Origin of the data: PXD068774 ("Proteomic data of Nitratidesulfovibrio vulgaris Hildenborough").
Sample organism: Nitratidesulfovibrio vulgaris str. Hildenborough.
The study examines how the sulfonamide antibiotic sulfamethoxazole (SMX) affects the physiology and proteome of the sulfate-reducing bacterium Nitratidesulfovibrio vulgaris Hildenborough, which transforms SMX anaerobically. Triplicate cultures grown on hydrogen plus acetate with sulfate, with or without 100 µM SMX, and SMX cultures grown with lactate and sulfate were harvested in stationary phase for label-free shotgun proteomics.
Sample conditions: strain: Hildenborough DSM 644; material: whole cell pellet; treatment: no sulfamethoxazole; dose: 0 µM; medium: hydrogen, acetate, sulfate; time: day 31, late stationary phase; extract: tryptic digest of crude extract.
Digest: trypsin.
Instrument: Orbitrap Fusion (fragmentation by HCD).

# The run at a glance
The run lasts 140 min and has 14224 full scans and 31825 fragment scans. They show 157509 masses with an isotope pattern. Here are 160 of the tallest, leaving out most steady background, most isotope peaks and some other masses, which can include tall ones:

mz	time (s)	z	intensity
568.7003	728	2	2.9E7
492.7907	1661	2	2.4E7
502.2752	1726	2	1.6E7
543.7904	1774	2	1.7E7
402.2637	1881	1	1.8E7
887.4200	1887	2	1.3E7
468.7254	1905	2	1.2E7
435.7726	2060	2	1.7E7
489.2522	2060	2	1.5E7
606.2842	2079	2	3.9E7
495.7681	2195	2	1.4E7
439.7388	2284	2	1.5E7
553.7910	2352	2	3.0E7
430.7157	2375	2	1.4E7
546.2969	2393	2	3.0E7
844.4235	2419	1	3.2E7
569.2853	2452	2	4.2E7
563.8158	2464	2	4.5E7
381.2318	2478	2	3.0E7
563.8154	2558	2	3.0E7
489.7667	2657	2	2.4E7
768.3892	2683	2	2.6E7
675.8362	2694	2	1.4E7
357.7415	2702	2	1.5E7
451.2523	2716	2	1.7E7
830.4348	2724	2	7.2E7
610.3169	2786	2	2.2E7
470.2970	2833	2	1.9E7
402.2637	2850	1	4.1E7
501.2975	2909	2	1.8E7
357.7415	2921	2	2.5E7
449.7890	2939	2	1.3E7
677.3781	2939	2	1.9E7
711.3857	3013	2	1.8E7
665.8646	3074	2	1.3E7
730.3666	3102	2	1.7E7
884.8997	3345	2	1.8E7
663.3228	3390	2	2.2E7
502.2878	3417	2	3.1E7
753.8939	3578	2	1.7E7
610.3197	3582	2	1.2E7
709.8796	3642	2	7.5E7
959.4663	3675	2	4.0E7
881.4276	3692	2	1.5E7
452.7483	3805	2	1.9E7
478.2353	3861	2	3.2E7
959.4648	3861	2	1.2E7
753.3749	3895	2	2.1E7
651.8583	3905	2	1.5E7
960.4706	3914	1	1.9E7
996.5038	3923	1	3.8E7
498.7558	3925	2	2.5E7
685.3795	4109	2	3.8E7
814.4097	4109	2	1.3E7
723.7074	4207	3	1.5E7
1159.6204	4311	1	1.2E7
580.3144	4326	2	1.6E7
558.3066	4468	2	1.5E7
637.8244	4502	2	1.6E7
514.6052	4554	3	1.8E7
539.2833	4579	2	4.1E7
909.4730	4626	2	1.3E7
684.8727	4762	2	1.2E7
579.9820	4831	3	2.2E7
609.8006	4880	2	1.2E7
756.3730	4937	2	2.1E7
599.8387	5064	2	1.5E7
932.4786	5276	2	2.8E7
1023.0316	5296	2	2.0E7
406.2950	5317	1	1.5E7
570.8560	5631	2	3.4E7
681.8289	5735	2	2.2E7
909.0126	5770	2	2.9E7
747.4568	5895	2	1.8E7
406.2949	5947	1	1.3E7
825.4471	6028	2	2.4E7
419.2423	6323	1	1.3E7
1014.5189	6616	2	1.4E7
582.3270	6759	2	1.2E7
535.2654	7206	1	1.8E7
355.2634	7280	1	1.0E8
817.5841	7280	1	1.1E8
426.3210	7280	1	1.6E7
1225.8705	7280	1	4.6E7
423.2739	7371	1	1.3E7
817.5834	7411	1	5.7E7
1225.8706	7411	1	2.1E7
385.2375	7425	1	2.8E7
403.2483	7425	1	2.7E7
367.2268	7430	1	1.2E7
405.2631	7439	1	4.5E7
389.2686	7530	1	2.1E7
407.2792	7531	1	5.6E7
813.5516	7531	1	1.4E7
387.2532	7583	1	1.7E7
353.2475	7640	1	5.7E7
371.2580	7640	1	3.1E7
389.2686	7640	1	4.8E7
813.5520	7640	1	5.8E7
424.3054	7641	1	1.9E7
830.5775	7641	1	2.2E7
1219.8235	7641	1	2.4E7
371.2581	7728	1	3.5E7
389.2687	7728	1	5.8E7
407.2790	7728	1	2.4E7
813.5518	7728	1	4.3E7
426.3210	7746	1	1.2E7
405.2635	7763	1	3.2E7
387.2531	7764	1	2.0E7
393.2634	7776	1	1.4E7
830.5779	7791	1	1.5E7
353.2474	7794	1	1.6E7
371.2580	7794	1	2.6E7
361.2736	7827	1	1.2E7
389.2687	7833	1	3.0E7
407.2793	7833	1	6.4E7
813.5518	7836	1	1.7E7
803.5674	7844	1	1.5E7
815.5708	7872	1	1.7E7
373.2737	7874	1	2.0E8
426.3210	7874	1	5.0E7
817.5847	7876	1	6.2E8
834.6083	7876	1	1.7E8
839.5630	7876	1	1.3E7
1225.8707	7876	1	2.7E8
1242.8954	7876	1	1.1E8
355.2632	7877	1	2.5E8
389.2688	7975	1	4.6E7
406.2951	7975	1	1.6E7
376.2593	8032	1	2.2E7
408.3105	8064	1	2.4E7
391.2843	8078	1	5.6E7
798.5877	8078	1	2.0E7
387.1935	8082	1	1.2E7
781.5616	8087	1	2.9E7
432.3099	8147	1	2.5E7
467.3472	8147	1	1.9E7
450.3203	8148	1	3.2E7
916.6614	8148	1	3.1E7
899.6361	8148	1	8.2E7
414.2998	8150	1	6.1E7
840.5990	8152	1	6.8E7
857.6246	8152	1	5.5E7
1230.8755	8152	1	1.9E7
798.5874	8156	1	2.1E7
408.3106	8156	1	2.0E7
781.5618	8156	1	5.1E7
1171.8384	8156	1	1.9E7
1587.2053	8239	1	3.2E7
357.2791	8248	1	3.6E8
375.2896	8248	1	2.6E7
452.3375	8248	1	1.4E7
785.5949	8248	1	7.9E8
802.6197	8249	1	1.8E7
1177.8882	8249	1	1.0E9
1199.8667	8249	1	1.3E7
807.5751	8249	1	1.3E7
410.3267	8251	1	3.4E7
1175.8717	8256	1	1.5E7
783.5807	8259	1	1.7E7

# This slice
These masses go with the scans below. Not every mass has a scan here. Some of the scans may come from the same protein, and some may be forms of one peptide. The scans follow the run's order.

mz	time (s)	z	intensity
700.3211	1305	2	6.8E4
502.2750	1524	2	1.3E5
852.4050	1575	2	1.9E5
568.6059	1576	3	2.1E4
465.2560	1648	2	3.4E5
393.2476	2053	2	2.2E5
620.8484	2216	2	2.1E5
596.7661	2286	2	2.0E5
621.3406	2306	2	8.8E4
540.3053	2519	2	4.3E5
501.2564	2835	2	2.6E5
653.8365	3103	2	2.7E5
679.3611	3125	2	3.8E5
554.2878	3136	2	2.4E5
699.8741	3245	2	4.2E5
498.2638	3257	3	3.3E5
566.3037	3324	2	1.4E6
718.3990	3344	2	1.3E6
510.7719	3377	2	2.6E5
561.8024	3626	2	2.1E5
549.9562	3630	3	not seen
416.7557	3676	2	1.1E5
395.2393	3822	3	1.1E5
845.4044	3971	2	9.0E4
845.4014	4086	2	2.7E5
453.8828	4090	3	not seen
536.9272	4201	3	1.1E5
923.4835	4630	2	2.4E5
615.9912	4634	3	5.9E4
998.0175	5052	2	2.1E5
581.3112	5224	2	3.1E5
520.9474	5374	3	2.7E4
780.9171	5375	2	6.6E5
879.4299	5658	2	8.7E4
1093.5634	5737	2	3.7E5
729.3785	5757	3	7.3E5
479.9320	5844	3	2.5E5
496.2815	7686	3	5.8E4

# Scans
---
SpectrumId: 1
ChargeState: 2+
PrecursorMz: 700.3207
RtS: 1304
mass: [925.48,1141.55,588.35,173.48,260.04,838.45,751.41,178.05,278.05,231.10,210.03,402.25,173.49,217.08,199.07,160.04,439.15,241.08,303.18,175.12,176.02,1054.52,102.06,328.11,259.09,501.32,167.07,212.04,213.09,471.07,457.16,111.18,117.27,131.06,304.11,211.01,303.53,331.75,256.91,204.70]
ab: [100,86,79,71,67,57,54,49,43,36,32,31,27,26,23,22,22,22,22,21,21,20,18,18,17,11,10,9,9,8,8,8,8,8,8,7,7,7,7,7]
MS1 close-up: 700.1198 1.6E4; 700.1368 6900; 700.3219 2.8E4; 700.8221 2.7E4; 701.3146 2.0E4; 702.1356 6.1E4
Ion assignments: 175.12 [y1 +R], 303.18 [y2 +Q], 402.25 [y3 +V], 501.32 [y4 +V], 588.35 [y5 +S], 751.41 [y6 +Y], 838.45 [y7 +S], 925.48 [y8 +S], 1054.52 [y9 +E], 1141.55 [y10 +S], 259.09 [b2 +EE], 241.08 [b2-H2O], 328.11 [b3-H2O], 457.16 [b4-H2O], 102.06 [a1], 231.10 [a2], 199.07 [int ES-H2O], 217.08 [int ES], 304.11 [int SES]
Call: EESESSYSVVQR (prob. 99%)
Source protein: Multidrug resistance protein, putative (DVU_0061, Q72G02)

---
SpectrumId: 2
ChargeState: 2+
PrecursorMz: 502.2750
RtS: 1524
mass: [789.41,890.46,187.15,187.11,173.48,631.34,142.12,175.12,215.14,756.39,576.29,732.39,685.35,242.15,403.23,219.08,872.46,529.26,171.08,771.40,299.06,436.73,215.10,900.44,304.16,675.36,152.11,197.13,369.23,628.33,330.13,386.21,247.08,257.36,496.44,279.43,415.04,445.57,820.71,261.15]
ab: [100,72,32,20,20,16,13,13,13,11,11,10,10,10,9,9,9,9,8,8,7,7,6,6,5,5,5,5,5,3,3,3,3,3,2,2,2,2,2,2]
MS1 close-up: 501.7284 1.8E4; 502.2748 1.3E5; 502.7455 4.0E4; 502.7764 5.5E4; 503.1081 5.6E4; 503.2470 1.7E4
Ion assignments: 175.12 [y1 +R], 304.16 [y2 +E], 403.23 [y3 +V], 631.34 [y5 +EV], 732.39 [y6 +T], 789.41 [y7 +G], 890.46 [y8 +T], 215.14 [b2 +IT], 386.21 [y3-NH3], 771.40 [y7-H2O], 872.46 [y8-H2O], 436.73 [y8-H2O++], 197.13 [b2-H2O], 187.15 [a2]
Call: ITGTEVVER (prob. 99%)
Source protein: Multidrug resistance protein, putative (DVU_0061, Q72G02)

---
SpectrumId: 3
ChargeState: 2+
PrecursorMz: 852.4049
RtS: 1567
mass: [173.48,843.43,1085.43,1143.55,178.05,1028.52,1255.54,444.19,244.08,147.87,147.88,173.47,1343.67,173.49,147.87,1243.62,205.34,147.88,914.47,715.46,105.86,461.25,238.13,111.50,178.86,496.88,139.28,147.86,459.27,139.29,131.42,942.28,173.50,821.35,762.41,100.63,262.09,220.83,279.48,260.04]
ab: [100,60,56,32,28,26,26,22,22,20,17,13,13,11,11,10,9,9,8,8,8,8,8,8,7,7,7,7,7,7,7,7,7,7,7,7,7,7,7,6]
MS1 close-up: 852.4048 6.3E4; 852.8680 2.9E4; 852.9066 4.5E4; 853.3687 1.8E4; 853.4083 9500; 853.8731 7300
Ion assignments: 459.27 [y4], 843.43 [y8], 914.47 [y9 +A], 1028.52 [y10 +N], 1143.55 [y11 +D], 1343.67 [y13 +TV], 262.09 [b2 +C(+57.02)T], 244.08 [b2-H2O], 444.19 [b4-H2O]
Call: C(+57.02)TVTVDNAPASENVAR (prob. 90%)
Source protein: UPF0033 domain-containing protein (DVU_1670, Q72BG6)

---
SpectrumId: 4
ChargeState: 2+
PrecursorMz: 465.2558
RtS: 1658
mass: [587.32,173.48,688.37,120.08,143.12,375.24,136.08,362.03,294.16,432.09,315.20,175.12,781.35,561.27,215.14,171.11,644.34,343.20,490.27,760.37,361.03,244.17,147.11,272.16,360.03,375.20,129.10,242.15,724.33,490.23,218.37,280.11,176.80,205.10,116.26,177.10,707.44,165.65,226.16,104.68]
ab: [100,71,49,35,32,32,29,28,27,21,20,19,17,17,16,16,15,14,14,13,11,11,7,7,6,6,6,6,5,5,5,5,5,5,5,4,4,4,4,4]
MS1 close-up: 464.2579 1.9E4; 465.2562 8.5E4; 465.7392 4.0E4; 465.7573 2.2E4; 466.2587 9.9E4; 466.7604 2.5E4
Ion assignments: 175.12 [y1 +R], 375.24 [y3 +SI], 490.27 [y4 +D], 587.32 [y5 +P], 294.16 [y5++], 688.37 [y6 +T], 242.15 [b3 +AGI], 343.20 [b4 +T], 315.20 [a4], 272.16 [int GIT]
Call: AGITPDSIR (prob. 99%)
Source protein: Phenylacetate-coenzyme A ligase (paaK-3, Q727W9)

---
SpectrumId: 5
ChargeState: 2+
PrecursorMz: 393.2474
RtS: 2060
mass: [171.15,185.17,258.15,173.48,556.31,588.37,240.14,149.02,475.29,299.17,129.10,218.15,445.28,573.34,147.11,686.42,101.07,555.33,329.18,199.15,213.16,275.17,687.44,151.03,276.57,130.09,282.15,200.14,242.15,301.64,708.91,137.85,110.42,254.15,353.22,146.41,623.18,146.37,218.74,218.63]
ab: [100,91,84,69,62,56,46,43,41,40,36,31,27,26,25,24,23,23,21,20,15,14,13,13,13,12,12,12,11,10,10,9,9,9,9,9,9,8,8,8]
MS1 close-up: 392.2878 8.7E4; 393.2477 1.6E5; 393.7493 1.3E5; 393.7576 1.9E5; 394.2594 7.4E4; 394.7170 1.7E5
Ion assignments: 147.11 [y1 +K], 275.17 [y2 +Q], 445.28 [y4 +GL], 573.34 [y5 +Q], 686.42 [y6 +L], 213.16 [b2 +VL], 129.10 [y1-H2O], 130.09 [y1-NH3], 258.15 [y2-NH3], 556.31 [y5-NH3], 185.17 [a2], 299.17 [int LQG], 101.07 [immonium Q]
Call: VLQGLQK (prob. 90%)
Source protein: Phenylacetate-coenzyme A ligase (paaK-3, Q727W9)

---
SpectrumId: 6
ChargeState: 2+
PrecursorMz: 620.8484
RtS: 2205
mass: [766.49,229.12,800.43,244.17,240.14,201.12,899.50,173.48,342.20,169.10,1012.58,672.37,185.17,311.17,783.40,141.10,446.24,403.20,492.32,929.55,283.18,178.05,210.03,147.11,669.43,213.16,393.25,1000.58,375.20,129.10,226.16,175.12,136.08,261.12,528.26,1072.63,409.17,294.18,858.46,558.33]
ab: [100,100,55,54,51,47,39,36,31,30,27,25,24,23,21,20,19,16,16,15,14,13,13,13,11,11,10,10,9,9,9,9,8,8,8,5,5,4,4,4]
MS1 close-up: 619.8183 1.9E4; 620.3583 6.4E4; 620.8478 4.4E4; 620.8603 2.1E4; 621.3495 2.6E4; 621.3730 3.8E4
Ion assignments: 147.11 [y1 +K], 244.17 [y2 +P], 558.33 [y5 +NSL], 672.37 [y6 +N], 800.43 [y7 +Q], 899.50 [y8 +V], 1012.58 [y9 +L], 229.12 [b2 +VE], 342.20 [b3 +L], 129.10 [y1-H2O], 226.16 [y2-H2O], 783.40 [y7-NH3], 201.12 [a2], 185.17 [int LV-CO], 213.16 [int LV]
Call: VELVQNNSLPK (prob. 99%)
Source protein: Phenylacetate-coenzyme A ligase (paaK-3, Q727W9)
Probable second peptide in the scan: APAAYPPVVVQK (2+, m/z 620.36): 169.10 [b2], 240.14 [b3], 311.17 [b4], 669.43 [y6], 766.49 [y7], 929.55 [y8], 1000.58 [y9]

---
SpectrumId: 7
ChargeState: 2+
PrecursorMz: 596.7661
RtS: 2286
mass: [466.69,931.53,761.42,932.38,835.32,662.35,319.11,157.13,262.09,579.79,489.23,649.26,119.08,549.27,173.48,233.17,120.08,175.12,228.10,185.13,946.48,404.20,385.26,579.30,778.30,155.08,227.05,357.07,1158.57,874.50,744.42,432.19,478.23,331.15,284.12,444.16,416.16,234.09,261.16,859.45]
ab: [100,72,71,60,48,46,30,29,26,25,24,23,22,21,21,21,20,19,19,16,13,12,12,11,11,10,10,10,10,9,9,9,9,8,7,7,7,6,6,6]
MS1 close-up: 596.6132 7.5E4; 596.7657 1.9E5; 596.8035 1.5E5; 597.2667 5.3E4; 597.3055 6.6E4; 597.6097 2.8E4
Ion assignments: 175.12 [y1 +R], 489.23 [y4 +PC(+57.02)G], 649.26 [y5 +C(+57.02)], 778.30 [y6 +E], 835.32 [y7 +G], 932.38 [y8 +P], 466.69 [y8++], 261.16 [b2 +FL], 233.17 [a2], 284.12 [int PGE], 444.16 [int PGEC(+57.02)], 120.08 [immonium F]
Call: FLPGEC(+57.02)PC(+57.02)GR (prob. 99%)
Source protein: Phenylacetate-coenzyme A ligase (paaK-3, Q727W9)
Probable second peptide in the scan: TC(+57.02)GIVLATSDR (2+, m/z 596.80): 262.09 [b2], 319.11 [b3], 432.19 [b4], 478.23 [y4], 549.27 [y5], 662.35 [y6], 761.42 [y7], 874.50 [y8], 931.53 [y9]

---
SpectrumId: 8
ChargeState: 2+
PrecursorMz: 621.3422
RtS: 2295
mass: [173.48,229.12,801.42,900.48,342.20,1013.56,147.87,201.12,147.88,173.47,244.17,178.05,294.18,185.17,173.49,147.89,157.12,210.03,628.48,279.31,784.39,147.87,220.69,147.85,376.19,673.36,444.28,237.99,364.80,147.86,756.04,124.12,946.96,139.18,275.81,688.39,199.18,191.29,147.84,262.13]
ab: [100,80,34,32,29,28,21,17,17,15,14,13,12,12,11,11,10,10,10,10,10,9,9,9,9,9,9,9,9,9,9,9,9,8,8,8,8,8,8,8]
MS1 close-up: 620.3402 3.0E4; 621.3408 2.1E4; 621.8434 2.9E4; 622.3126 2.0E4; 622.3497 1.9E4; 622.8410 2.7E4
Against scan 6, this peptide measures about 0.99 Da heavier. Recurring here: scan 6's b2, b3 and y2. Moved by the same mass: that scan's y6 to 673.36, y7 to 801.42, y8 to 900.48, y9 to 1013.56.
Ion assignments: 244.17 [y2 +PK], 444.28 [y4 +SL], 673.36 [y6 +NN(+0.98)], 801.42 [y7 +Q], 900.48 [y8 +V], 1013.56 [y9 +L], 229.12 [b2 +VE], 342.20 [b3 +L], 784.39 [y7-NH3], 201.12 [a2]
Call: VELVQNN(+0.98)SLPK (prob. 60%) / VELVQN(+0.98)NSLPK (prob. 35%)
The doubt is over which residue is modified.
Source protein: Phenylacetate-coenzyme A ligase (paaK-3, Q727W9)

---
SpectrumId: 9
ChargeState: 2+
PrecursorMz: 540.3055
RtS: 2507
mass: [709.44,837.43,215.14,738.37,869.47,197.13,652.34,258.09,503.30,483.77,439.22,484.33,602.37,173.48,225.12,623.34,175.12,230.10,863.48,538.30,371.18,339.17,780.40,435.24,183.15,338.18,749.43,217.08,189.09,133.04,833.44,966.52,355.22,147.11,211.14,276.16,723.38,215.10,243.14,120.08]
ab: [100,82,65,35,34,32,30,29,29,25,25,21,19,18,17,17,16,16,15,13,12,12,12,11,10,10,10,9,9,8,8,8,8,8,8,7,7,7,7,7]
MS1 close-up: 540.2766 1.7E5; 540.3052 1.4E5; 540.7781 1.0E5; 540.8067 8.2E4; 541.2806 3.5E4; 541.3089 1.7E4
Ion assignments: 175.12 [y1 +R], 484.33 [y4 +PVL], 709.44 [y6 +PQ], 355.22 [y6++], 869.47 [y7 +C(+57.02)], 435.24 [y7++], 966.52 [y8 +P], 483.77 [y8++], 211.14 [b2 +LP], 371.18 [b3 +C(+57.02)], 183.15 [a2], 133.04 [immonium C(cam)]
Call: LPC(+57.02)PQPVLR (prob. 99%)
Source protein: UPF0033 domain-containing protein (DVU_1670, Q72BG6)

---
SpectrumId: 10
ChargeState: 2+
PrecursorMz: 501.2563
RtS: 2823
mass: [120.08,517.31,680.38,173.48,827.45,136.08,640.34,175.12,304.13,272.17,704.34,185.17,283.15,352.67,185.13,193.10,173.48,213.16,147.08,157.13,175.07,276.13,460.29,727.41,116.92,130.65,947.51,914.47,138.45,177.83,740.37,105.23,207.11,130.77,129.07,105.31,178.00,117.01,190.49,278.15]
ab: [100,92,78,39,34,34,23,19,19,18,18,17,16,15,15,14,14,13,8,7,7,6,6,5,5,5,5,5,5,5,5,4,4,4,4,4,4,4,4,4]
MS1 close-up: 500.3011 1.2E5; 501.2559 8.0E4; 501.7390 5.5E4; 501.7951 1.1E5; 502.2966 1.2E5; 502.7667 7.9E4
Ion assignments: 175.12 [y1 +R], 460.29 [y4 +ATL], 517.31 [y5 +G], 680.38 [y6 +Y], 827.45 [y7 +F], 914.47 [y8 +S], 175.07 [b2 +SS], 304.13 [b3-H2O], 147.08 [a2], 129.07 [int GA], 120.08 [immonium F], 136.08 [immonium Y]
Call: SSFYGATLR (prob. 99%)
Source protein: Phenylacetate-coenzyme A ligase (paaK-3, Q727W9)

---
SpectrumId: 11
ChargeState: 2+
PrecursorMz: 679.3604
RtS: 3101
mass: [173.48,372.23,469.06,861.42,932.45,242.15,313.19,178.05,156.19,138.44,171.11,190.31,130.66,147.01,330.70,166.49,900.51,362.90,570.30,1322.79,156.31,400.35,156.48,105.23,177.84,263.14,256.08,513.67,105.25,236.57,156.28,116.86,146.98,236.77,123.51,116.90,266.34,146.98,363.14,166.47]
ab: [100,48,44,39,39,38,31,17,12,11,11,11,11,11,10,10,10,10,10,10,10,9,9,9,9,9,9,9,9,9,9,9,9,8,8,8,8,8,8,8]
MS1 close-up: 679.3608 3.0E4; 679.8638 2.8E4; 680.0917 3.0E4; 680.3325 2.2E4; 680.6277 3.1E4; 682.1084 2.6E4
Ion assignments: 372.23 [y3 +PQK], 861.42 [y8], 932.45 [y9 +A], 171.11 [b2 +GI], 242.15 [b3 +A], 313.19 [b4 +A]
Call: GIAAIAGTAEMPQK (prob. 90%)
Source protein: UPF0033 domain-containing protein (DVU_1670, Q72BG6)

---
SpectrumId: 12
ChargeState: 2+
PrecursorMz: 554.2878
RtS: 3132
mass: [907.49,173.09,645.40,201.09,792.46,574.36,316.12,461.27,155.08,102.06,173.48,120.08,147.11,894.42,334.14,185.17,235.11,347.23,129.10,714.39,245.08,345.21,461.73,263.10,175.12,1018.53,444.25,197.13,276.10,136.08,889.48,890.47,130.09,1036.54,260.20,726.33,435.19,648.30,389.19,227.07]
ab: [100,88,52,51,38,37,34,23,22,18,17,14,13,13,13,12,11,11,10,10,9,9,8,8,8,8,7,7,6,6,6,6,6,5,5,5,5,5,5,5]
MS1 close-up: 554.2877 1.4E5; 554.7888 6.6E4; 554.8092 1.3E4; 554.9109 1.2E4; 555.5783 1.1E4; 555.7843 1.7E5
Ion assignments: 147.11 [y1 +K], 260.20 [y2 +L], 347.23 [y3 +S], 461.27 [y4 +N], 574.36 [y5 +L], 645.40 [y6 +A], 792.46 [y7 +F], 907.49 [y8 +D], 1036.54 [y9 +E], 201.09 [b2 +AE], 316.12 [b3 +D], 129.10 [y1-H2O], 130.09 [y1-NH3], 444.25 [y4-NH3], 889.48 [y8-H2O], 890.47 [y8-NH3], 1018.53 [y9-H2O], 173.09 [a2], 227.07 [int ED-H2O], 235.11 [int DF-CO], 245.08 [int ED], 263.10 [int DF], 334.14 [int DFA], 102.06 [immonium E], 120.08 [immonium F]
Call: AEDFALNSLK (prob. 99%)
Source protein: Uncharacterized protein (DVU_2460, Q728Z2)

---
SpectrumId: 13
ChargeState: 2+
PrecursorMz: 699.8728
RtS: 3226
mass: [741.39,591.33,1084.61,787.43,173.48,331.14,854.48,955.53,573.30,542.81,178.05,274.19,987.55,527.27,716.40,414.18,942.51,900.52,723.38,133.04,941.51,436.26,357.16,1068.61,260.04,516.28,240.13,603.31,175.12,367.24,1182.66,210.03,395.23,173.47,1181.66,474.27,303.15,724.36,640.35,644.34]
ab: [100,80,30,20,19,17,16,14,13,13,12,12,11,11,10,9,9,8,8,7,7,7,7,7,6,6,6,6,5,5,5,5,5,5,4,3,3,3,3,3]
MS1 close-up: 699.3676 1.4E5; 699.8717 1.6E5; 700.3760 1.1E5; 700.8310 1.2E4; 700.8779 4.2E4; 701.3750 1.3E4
Ion assignments: 516.28 [y5], 573.30 [y6 +G], 644.34 [y7 +A], 741.39 [y8 +P], 854.48 [y9 +I], 955.53 [y10 +T], 1068.61 [y11 +L], 331.14 [b3 +LGC(+57.02)], 723.38 [y8-H2O], 724.36 [y8-NH3], 527.27 [b5-H2O], 640.35 [b6-H2O], 303.15 [a3], 133.04 [immonium C(cam)]
Call: LGC(+57.02)LTIPAGPGNTK (prob. 99%)
Source protein: Phenylacetate-coenzyme A ligase (paaK-3, Q727W9)

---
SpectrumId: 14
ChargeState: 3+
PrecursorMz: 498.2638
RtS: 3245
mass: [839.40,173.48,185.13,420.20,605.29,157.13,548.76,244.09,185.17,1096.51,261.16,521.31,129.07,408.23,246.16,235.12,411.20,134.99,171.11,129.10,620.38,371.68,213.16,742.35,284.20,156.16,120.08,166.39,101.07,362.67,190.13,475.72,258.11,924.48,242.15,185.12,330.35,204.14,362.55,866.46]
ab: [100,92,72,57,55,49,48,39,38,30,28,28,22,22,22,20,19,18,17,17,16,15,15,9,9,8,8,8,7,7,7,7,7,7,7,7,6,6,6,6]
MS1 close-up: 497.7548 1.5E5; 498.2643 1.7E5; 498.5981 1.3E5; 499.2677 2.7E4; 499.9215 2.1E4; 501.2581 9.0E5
Ion assignments: 246.16 [y2 +AR], 605.29 [y5 +TEE], 742.35 [y6 +H], 371.68 [y6++], 839.40 [y7 +P], 420.20 [y7++], 1096.51 [y10 +GAE], 548.76 [y10++], 185.13 [b2 +IA], 284.20 [b3 +V], 362.67 [y6-H2O++], 411.20 [y7-H2O++], 475.72 [y8-H2O++], 157.13 [a2], 171.11 [int AV], 185.17 [int VI-CO], 213.16 [int VI], 235.12 [int PH], 242.15 [int IGA], 258.11 [int GAE]
Call: IAVIGAEPHTEEAR (prob. 99%)
Source protein: Phenylacetate-coenzyme A ligase (paaK-3, Q727W9)
Probable second peptide in the scan: AGDMVLFNK (2+, m/z 497.75): 129.07 [b2], 244.09 [b3], 261.16 [y2], 408.23 [y3], 521.31 [y4], 620.38 [y5]

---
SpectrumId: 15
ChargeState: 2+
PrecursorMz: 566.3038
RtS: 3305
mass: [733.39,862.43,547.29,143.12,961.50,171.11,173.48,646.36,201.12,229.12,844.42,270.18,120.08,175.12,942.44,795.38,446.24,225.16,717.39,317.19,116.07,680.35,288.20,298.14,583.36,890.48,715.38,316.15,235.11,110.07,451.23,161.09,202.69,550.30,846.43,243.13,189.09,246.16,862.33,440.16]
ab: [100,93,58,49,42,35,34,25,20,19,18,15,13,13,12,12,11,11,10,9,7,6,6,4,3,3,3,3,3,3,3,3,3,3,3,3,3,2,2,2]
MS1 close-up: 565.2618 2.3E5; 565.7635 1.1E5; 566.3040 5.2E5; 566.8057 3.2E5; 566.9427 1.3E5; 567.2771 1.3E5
Ion assignments: 175.12 [y1 +R], 246.16 [y2 +A], 317.19 [y3 +A], 446.24 [y4 +E], 547.29 [y5 +T], 646.36 [y6 +V], 733.39 [y7 +S], 862.43 [y8 +E], 961.50 [y9 +V], 171.11 [b2 +GI], 270.18 [b3 +V], 715.38 [y7-H2O], 844.42 [y8-H2O], 143.12 [a2], 201.12 [int VT], 229.12 [int VE], 298.14 [int VES-H2O], 316.15 [int VES]
Call: GIVESVTEAAR (prob. 99%)
Source protein: Multidrug resistance protein, putative (DVU_0061, Q72G02)

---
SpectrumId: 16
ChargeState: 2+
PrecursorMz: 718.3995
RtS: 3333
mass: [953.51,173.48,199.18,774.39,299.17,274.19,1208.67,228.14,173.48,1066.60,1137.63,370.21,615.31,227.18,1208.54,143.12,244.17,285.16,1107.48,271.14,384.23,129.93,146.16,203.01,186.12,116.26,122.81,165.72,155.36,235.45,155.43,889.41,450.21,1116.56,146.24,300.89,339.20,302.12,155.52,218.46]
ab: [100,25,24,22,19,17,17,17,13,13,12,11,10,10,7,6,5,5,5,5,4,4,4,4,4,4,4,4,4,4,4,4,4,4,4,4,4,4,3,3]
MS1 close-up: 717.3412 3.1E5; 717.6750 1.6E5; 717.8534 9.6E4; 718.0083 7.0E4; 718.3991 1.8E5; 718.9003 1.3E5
Ion assignments: 274.19 [y2 +VR], 615.31 [y5 +PED], 953.51 [y8 +PQL], 1066.60 [y9 +L], 1137.63 [y10 +A], 1208.67 [y11 +A], 228.14 [b2 +VQ], 299.17 [b3 +A], 370.21 [b4 +A], 271.14 [int QAA], 339.20 [int LPQ], 384.23 [int QAAL]
Call: VQAALPQLPEDVR (prob. 99%)
Source protein: Multidrug resistance protein, putative (DVU_0061, Q72G02)
Probable second peptide in the scan: IITSMDPNLDMGK (2+, m/z 717.85): 227.18 [b2], 450.21 [y4], 774.39 [y7], 889.41 [y8], 1107.48 [y10], 1208.54 [y11]

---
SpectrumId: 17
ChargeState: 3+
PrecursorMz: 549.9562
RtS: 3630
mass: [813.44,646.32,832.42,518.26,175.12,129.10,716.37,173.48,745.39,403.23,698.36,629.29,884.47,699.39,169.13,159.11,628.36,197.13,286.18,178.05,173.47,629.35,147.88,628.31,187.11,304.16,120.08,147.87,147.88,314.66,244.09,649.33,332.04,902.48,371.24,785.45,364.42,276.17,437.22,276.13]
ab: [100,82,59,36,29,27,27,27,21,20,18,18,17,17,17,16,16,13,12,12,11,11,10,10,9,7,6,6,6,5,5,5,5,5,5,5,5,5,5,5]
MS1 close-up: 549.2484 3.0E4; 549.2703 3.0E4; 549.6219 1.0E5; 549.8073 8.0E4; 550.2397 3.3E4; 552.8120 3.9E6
Ion assignments: -
Call: no peptide assigned
A peptide near this m/z would explain some peaks: AGFKPGASVSVQDVER (3+, m/z 549.62): 175.12 [y1], 276.13 [b3], 304.16 [y2], 403.23 [y3], 518.26 [y4], 646.32 [y5], 716.37 [b8], 745.39 [y6], 832.42 [y7], 902.48 [b10]

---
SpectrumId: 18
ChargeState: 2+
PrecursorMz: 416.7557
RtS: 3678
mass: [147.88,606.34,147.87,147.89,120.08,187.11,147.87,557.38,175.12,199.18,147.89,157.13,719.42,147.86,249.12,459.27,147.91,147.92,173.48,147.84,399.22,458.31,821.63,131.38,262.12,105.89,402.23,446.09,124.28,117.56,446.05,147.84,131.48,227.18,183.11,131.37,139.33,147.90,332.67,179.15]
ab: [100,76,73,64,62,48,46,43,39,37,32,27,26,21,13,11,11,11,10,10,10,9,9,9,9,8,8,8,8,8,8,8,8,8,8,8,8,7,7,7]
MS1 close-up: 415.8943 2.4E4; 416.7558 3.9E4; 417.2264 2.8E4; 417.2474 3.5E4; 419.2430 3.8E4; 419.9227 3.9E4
Ion assignments: 175.12 [y1 +R], 459.27 [y4 +NVA], 606.34 [y5 +F], 719.42 [y6 +L], 227.18 [b2 +LL], 199.18 [a2], 120.08 [immonium F]
Call: LLFNVAR (prob. 65%)
Source protein: TPR domain protein (DVU_0756, Q72E23), if the peptide is right

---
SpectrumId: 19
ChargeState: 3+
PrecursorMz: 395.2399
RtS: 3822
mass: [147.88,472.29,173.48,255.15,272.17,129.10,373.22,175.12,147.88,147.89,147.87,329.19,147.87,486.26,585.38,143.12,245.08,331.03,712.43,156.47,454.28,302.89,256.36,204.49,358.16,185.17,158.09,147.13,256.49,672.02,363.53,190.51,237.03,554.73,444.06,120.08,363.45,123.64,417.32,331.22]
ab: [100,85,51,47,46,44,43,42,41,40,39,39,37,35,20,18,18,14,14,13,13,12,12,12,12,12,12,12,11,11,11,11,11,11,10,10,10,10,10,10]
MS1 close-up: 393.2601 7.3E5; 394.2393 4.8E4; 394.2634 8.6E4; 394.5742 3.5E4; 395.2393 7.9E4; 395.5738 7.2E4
Ion assignments: 175.12 [y1 +R], 272.17 [y2 +P], 373.22 [y3 +T], 472.29 [y4 +V], 585.38 [y5 +L], 486.26 [b4], 712.43 [b6 +IL], 158.09 [y1-NH3], 255.15 [y2-NH3], 454.28 [y4-H2O], 358.16 [int DEI]
Call: LKDEILVTPR (prob. 99%)
Source protein: Phenylacetate-coenzyme A ligase (paaK-3, Q727W9)

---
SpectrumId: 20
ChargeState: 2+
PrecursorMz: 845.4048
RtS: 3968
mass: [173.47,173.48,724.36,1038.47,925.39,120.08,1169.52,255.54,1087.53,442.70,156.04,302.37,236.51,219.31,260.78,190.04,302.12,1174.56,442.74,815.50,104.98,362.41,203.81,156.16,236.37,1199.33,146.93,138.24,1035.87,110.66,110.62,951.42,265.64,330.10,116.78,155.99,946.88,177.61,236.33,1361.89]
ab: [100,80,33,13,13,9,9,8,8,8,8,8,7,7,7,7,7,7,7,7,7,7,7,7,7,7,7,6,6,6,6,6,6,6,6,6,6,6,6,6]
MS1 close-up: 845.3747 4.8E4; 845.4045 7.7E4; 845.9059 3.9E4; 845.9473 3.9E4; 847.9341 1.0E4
Ion assignments: 724.36 [y6], 1087.53 [y9 +YSI], 1174.56 [y10 +S], 120.08 [immonium F]
Call: FPDGVSYSIPYDTTK (prob. 60%)
Source protein: Multidrug resistance protein, putative (DVU_0061, Q72G02), if the peptide is right

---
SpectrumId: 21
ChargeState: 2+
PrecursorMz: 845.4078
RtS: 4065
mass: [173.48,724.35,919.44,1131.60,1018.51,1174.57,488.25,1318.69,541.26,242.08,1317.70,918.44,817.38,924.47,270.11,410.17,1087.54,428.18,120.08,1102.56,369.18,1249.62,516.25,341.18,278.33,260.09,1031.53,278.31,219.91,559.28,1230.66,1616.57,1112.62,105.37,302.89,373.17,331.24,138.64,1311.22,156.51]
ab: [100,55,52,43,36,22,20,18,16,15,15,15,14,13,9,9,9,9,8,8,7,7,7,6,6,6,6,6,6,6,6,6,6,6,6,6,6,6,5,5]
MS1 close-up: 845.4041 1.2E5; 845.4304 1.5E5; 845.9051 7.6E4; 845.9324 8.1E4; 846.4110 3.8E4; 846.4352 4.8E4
Ion assignments: 724.35 [y6], 924.47 [y8 +SI], 1087.54 [y9 +Y], 1174.57 [y10 +S], 516.25 [b5], 488.25 [a5], 120.08 [immonium F]
Call: FPDGVSYSIPYDTTK (prob. 90%)
Source protein: Multidrug resistance protein, putative (DVU_0061, Q72G02)

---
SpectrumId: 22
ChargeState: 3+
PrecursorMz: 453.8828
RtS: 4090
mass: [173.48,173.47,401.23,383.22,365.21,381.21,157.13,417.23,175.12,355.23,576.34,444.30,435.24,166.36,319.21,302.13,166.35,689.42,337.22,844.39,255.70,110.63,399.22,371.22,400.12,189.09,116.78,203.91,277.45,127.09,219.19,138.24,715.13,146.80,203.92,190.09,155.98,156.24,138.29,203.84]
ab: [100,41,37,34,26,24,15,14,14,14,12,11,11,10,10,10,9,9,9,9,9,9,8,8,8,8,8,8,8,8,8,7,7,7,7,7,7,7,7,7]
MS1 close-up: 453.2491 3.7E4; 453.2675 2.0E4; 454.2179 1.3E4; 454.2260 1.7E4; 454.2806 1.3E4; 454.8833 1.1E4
Ion assignments: -
Call: no peptide assigned

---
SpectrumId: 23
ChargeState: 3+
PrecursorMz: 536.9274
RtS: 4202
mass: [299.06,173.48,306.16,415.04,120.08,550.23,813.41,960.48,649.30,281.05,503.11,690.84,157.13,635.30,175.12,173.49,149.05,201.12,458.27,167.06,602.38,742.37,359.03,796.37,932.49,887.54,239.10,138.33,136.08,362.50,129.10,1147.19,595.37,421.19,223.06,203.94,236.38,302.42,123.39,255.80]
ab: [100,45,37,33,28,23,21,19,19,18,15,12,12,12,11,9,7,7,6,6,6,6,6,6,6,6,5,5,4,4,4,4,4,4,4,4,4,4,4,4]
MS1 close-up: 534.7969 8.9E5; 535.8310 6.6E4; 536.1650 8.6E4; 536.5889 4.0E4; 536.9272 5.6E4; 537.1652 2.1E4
Ion assignments: 175.12 [y1 +R], 306.16 [y2 +M], 421.19 [y3 +D], 550.23 [y4 +E], 649.30 [y5 +V], 796.37 [y6 +F], 690.84 [y11++], 742.37 [b6], 813.41 [b7 +A], 960.48 [b8 +F], 201.12 [a2], 932.49 [a8], 120.08 [immonium F]
Call: VELRDEAFVEDMR (prob. 99%)
Source protein: Phenylacetate-coenzyme A ligase (paaK-3, Q727W9)

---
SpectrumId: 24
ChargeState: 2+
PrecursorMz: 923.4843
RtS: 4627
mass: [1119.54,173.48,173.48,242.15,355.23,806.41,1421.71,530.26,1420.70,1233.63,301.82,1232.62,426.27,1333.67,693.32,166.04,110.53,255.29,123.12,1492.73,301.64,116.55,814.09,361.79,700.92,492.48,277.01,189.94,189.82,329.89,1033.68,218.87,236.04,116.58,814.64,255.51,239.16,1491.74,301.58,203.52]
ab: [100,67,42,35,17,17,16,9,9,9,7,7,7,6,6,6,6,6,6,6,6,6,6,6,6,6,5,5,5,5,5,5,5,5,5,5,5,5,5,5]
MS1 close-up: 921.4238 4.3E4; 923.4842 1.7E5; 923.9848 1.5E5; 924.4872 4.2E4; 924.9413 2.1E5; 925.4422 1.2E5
Ion assignments: 530.26 [y4], 693.32 [y5 +Y], 806.41 [y6 +L], 1119.54 [y9 +PTD], 1232.62 [y10 +L], 1333.67 [y11 +T], 1420.70 [y12 +S], 1491.74 [y13 +A], 242.15 [b2 +LQ], 355.23 [b3 +L], 426.27 [b4 +A], 1233.63 [y10 M+1]
Call: LQLASTLPTDLYPEER (prob. 99%)
Source protein: TPR domain protein (DVU_0756, Q72E23)

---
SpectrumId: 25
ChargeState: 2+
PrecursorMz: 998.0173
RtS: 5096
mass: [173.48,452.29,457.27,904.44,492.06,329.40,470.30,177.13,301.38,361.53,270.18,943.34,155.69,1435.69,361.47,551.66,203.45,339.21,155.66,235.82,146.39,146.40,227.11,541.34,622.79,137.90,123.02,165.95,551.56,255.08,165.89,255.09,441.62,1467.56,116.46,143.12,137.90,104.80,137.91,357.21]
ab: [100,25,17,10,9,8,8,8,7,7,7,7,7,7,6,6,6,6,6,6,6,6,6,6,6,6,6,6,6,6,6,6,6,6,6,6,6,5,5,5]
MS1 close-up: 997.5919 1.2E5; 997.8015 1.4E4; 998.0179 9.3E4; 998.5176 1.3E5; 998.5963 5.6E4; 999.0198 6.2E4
Ion assignments: 904.44 [y10], 1435.69 [y15], 357.21 [y4-NH3]
Call: VTVFITSETLGSGDDVLGGK (prob. 60%)
Source protein: UPF0033 domain-containing protein (DVU_1670, Q72BG6), if the peptide is right

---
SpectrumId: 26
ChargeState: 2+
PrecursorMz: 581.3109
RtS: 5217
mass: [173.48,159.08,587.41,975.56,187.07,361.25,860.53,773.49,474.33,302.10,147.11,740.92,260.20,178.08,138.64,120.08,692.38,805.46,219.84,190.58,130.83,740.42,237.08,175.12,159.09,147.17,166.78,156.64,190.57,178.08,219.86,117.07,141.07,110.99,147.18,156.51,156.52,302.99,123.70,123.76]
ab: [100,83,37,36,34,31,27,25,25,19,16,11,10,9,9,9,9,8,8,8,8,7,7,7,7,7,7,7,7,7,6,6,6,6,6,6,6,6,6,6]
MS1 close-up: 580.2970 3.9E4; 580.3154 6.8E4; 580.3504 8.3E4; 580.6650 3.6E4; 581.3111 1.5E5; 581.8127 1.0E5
Ion assignments: 147.11 [y1 +K], 260.20 [y2 +L], 361.25 [y3 +T], 474.33 [y4 +L], 587.41 [y5 +L], 773.49 [y6 +W], 860.53 [y7 +S], 975.56 [y8 +D], 187.07 [b2 +DA], 302.10 [b3 +D], 159.08 [a2], 159.09 [immonium W]
Call: DADSWLLTLK (prob. 99%)
Source protein: Uncharacterized protein (DVU_2460, Q728Z2)

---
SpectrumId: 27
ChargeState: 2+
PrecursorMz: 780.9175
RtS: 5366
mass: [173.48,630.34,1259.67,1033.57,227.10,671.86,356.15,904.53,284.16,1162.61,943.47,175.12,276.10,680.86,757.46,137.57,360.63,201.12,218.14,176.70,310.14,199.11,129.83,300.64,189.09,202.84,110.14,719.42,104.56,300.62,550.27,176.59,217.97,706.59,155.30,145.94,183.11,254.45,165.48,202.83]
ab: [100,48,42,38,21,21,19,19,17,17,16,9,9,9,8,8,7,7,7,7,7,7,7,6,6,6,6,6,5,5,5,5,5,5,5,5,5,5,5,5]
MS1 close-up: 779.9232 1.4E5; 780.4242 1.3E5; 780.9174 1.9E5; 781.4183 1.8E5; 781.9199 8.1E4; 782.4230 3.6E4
Ion assignments: 175.12 [y1 +R], 757.46 [y6], 904.53 [y7 +F], 1033.57 [y8 +E], 1162.61 [y9 +E], 1259.67 [y10 +P], 630.34 [y10++], 680.86 [y11++ +T], 201.12 [b2 +LS], 671.86 [y11-H2O++], 183.11 [b2-H2O], 284.16 [b3-H2O], 189.09 [int ST], 199.11 [int TP], 227.10 [int PE], 356.15 [int PEE]
Call: LSTPEEFENIILR (prob. 99%)
Source protein: Multidrug resistance protein, putative (DVU_0061, Q72G02)

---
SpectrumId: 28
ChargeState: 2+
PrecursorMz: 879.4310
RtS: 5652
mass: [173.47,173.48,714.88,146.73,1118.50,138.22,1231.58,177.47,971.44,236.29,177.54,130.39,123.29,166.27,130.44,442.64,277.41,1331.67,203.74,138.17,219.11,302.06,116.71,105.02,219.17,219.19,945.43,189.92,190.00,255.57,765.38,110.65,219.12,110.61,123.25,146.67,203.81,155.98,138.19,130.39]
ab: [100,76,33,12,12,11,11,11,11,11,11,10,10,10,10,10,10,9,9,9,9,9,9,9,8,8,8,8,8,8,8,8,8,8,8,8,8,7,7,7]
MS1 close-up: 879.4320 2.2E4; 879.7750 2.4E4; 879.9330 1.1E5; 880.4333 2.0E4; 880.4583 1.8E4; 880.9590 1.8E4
Ion assignments: 971.44 [y8], 1118.50 [y9 +F], 1231.58 [y10 +L]
Call: GVGDVVLFTAQDYSMR (prob. 60%)
Source protein: Multidrug resistance protein, putative (DVU_0061, Q72G02), if the peptide is right

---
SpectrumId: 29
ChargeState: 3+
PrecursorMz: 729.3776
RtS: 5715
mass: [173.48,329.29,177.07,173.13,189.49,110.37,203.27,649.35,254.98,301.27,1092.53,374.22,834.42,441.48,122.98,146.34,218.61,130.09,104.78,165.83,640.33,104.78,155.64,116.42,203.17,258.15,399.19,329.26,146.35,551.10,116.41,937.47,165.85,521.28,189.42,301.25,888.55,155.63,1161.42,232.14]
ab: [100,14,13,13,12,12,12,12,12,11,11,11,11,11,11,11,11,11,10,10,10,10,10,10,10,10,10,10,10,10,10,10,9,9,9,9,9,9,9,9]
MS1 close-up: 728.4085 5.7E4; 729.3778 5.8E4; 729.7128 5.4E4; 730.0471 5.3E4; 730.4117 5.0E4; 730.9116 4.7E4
Ion assignments: 232.14 [y2 +GR], 374.22 [y4 +AA], 521.28 [y5 +F], 649.35 [y6 +Q], 834.42 [y8 +NA]
Call: LTPSDVIGAIQEQNAQFAAGR (prob. 90%)
Source protein: Multidrug resistance protein, putative (DVU_0061, Q72G02)

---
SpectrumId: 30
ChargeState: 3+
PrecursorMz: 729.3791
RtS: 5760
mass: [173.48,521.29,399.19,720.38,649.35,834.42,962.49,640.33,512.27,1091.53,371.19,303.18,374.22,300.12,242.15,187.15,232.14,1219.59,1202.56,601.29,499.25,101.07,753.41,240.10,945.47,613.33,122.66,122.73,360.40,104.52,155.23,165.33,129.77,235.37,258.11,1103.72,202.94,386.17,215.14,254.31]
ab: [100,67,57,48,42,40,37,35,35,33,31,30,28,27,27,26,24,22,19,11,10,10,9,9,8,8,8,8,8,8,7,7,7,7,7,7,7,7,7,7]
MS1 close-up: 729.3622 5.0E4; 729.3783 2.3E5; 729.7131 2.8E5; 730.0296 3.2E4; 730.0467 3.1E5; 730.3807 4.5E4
Same precursor as scan 29. The peaks in common include that scan's y2, y4, y5, y6 and y8.
Ion assignments: 232.14 [y2 +GR], 303.18 [y3 +A], 374.22 [y4 +A], 521.29 [y5 +F], 649.35 [y6 +Q], 720.38 [y7 +A], 834.42 [y8 +N], 962.49 [y9 +Q], 1091.53 [y10 +E], 1219.59 [y11 +Q], 215.14 [b2 +LT], 613.33 [b6], 1202.56 [y11-NH3], 601.29 [y11-H2O++], 187.15 [a2], 240.10 [int QE-H2O], 242.15 [int IQ], 258.11 [int QE], 300.12 [int PSD], 371.19 [int IQE], 386.17 [int QEQ], 399.19 [int PSDV], 499.25 [int IQEQ], 512.27 [int PSDVI], 101.07 [immonium Q]
Call: LTPSDVIGAIQEQNAQFAAGR (prob. 99%)
Source protein: Multidrug resistance protein, putative (DVU_0061, Q72G02)

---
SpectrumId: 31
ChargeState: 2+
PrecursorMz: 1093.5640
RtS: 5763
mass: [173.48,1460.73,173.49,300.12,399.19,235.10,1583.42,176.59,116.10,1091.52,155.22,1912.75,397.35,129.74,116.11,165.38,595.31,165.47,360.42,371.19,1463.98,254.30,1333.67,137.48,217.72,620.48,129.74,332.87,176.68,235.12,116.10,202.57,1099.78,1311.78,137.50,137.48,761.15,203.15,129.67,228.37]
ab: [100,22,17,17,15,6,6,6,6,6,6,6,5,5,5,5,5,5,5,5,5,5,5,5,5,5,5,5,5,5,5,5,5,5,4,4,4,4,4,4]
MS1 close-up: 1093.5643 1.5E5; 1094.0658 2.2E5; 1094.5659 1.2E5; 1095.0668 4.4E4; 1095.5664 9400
Ion assignments: 1091.52 [y10], 1460.73 [y14], 595.31 [b6-H2O]
Call: LTPSDVIGAIQEQNAQFAAGR (prob. 60%)
Source protein: Multidrug resistance protein, putative (DVU_0061, Q72G02), if the peptide is right

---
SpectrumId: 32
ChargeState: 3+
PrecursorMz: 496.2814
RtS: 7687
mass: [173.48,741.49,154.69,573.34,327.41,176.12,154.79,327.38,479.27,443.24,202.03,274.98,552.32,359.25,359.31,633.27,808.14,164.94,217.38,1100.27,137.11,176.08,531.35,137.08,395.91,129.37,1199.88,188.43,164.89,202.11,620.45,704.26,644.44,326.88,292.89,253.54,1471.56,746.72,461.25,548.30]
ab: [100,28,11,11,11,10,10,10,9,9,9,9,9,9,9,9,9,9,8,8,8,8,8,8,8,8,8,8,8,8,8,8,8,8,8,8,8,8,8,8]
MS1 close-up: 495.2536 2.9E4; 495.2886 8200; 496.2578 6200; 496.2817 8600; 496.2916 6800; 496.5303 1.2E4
Ion assignments: 531.35 [y5], 644.44 [y6 +L], 741.49 [y7 +P], 633.27 [b6]
Call: SNKGDMIPLASLIK (prob. 90%)
Source protein: Multidrug resistance protein, putative (DVU_0061, Q72G02)

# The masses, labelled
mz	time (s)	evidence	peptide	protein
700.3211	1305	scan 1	EESESSYSVVQR	Multidrug resistance protein, putative (Q72G02)
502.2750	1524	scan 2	ITGTEVVER	Multidrug resistance protein, putative (Q72G02)
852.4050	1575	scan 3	C(+57.02)TVTVDNAPASENVAR	UPF0033 domain-containing protein (Q72BG6)
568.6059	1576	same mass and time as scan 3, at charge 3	C(+57.02)TVTVDNAPASENVAR	UPF0033 domain-containing protein (Q72BG6)
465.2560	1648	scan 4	AGITPDSIR	paaK-3
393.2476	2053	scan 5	VLQGLQK	paaK-3
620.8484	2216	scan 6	VELVQNNSLPK	paaK-3
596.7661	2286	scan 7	FLPGEC(+57.02)PC(+57.02)GR	paaK-3
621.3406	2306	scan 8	VELVQNN(+0.98)SLPK (site uncertain)	paaK-3
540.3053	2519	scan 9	LPC(+57.02)PQPVLR	UPF0033 domain-containing protein (Q72BG6)
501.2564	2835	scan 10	SSFYGATLR	paaK-3
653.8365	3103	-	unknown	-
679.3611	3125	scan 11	GIAAIAGTAEMPQK	UPF0033 domain-containing protein (Q72BG6)
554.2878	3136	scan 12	AEDFALNSLK	Uncharacterized protein (Q728Z2)
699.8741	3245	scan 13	LGC(+57.02)LTIPAGPGNTK	paaK-3
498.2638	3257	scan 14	IAVIGAEPHTEEAR	paaK-3
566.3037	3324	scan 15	GIVESVTEAAR	Multidrug resistance protein, putative (Q72G02)
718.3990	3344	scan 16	VQAALPQLPEDVR	Multidrug resistance protein, putative (Q72G02)
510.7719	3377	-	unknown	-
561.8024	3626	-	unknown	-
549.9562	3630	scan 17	unknown	-
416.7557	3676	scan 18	LLFNVAR (uncertain)	TPR domain protein (Q72E23), if the peptide is right
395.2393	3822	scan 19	LKDEILVTPR	paaK-3
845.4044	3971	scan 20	FPDGVSYSIPYDTTK (uncertain)	Multidrug resistance protein, putative (Q72G02), if the peptide is right
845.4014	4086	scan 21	FPDGVSYSIPYDTTK	Multidrug resistance protein, putative (Q72G02)
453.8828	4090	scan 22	unknown	-
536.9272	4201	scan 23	VELRDEAFVEDMR	paaK-3
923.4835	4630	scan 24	LQLASTLPTDLYPEER	TPR domain protein (Q72E23)
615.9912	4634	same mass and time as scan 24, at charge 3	LQLASTLPTDLYPEER	TPR domain protein (Q72E23)
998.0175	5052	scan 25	VTVFITSETLGSGDDVLGGK (uncertain)	UPF0033 domain-containing protein (Q72BG6), if the peptide is right
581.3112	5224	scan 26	DADSWLLTLK	Uncharacterized protein (Q728Z2)
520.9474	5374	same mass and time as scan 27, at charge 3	LSTPEEFENIILR	Multidrug resistance protein, putative (Q72G02)
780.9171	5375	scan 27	LSTPEEFENIILR	Multidrug resistance protein, putative (Q72G02)
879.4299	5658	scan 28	GVGDVVLFTAQDYSMR (uncertain)	Multidrug resistance protein, putative (Q72G02), if the peptide is right
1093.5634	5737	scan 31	LTPSDVIGAIQEQNAQFAAGR (uncertain)	Multidrug resistance protein, putative (Q72G02), if the peptide is right
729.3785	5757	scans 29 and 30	LTPSDVIGAIQEQNAQFAAGR	Multidrug resistance protein, putative (Q72G02)
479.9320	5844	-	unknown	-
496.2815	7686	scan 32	SNKGDMIPLASLIK	Multidrug resistance protein, putative (Q72G02)

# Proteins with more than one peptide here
- Scans 1, 2, 15, 16, 21, 27, 29, 30 and 32: 8 peptides of Multidrug resistance protein, putative (DVU_0061, Q72G02). These scans cover residues 112-124, 200-220, 242-254, 319-333, 636-647, 789-802, 806-814 and 955-965 of its 1046 residues. Scans 20, 28 and 31 may belong here too.
- Scans 3, 9 and 11: 3 peptides of UPF0033 domain-containing protein (DVU_1670, Q72BG6). These scans cover residues 11-19, 32-47 and 90-103 of its 212 residues. Scan 25 may belong here too.
- Scans 4, 5, 6, 7, 8, 10, 13, 14, 19 and 23: 9 peptides of Phenylacetate-coenzyme A ligase (paaK-3, Q727W9). These scans cover residues 33-41, 43-51, 150-163, 205-218, 304-313, 372-391 and 397-417 of its 432 residues.
- Scans 12 and 26: 2 peptides of Uncharacterized protein (DVU_2460, Q728Z2). These scans cover residues 116-135 of its 197 residues.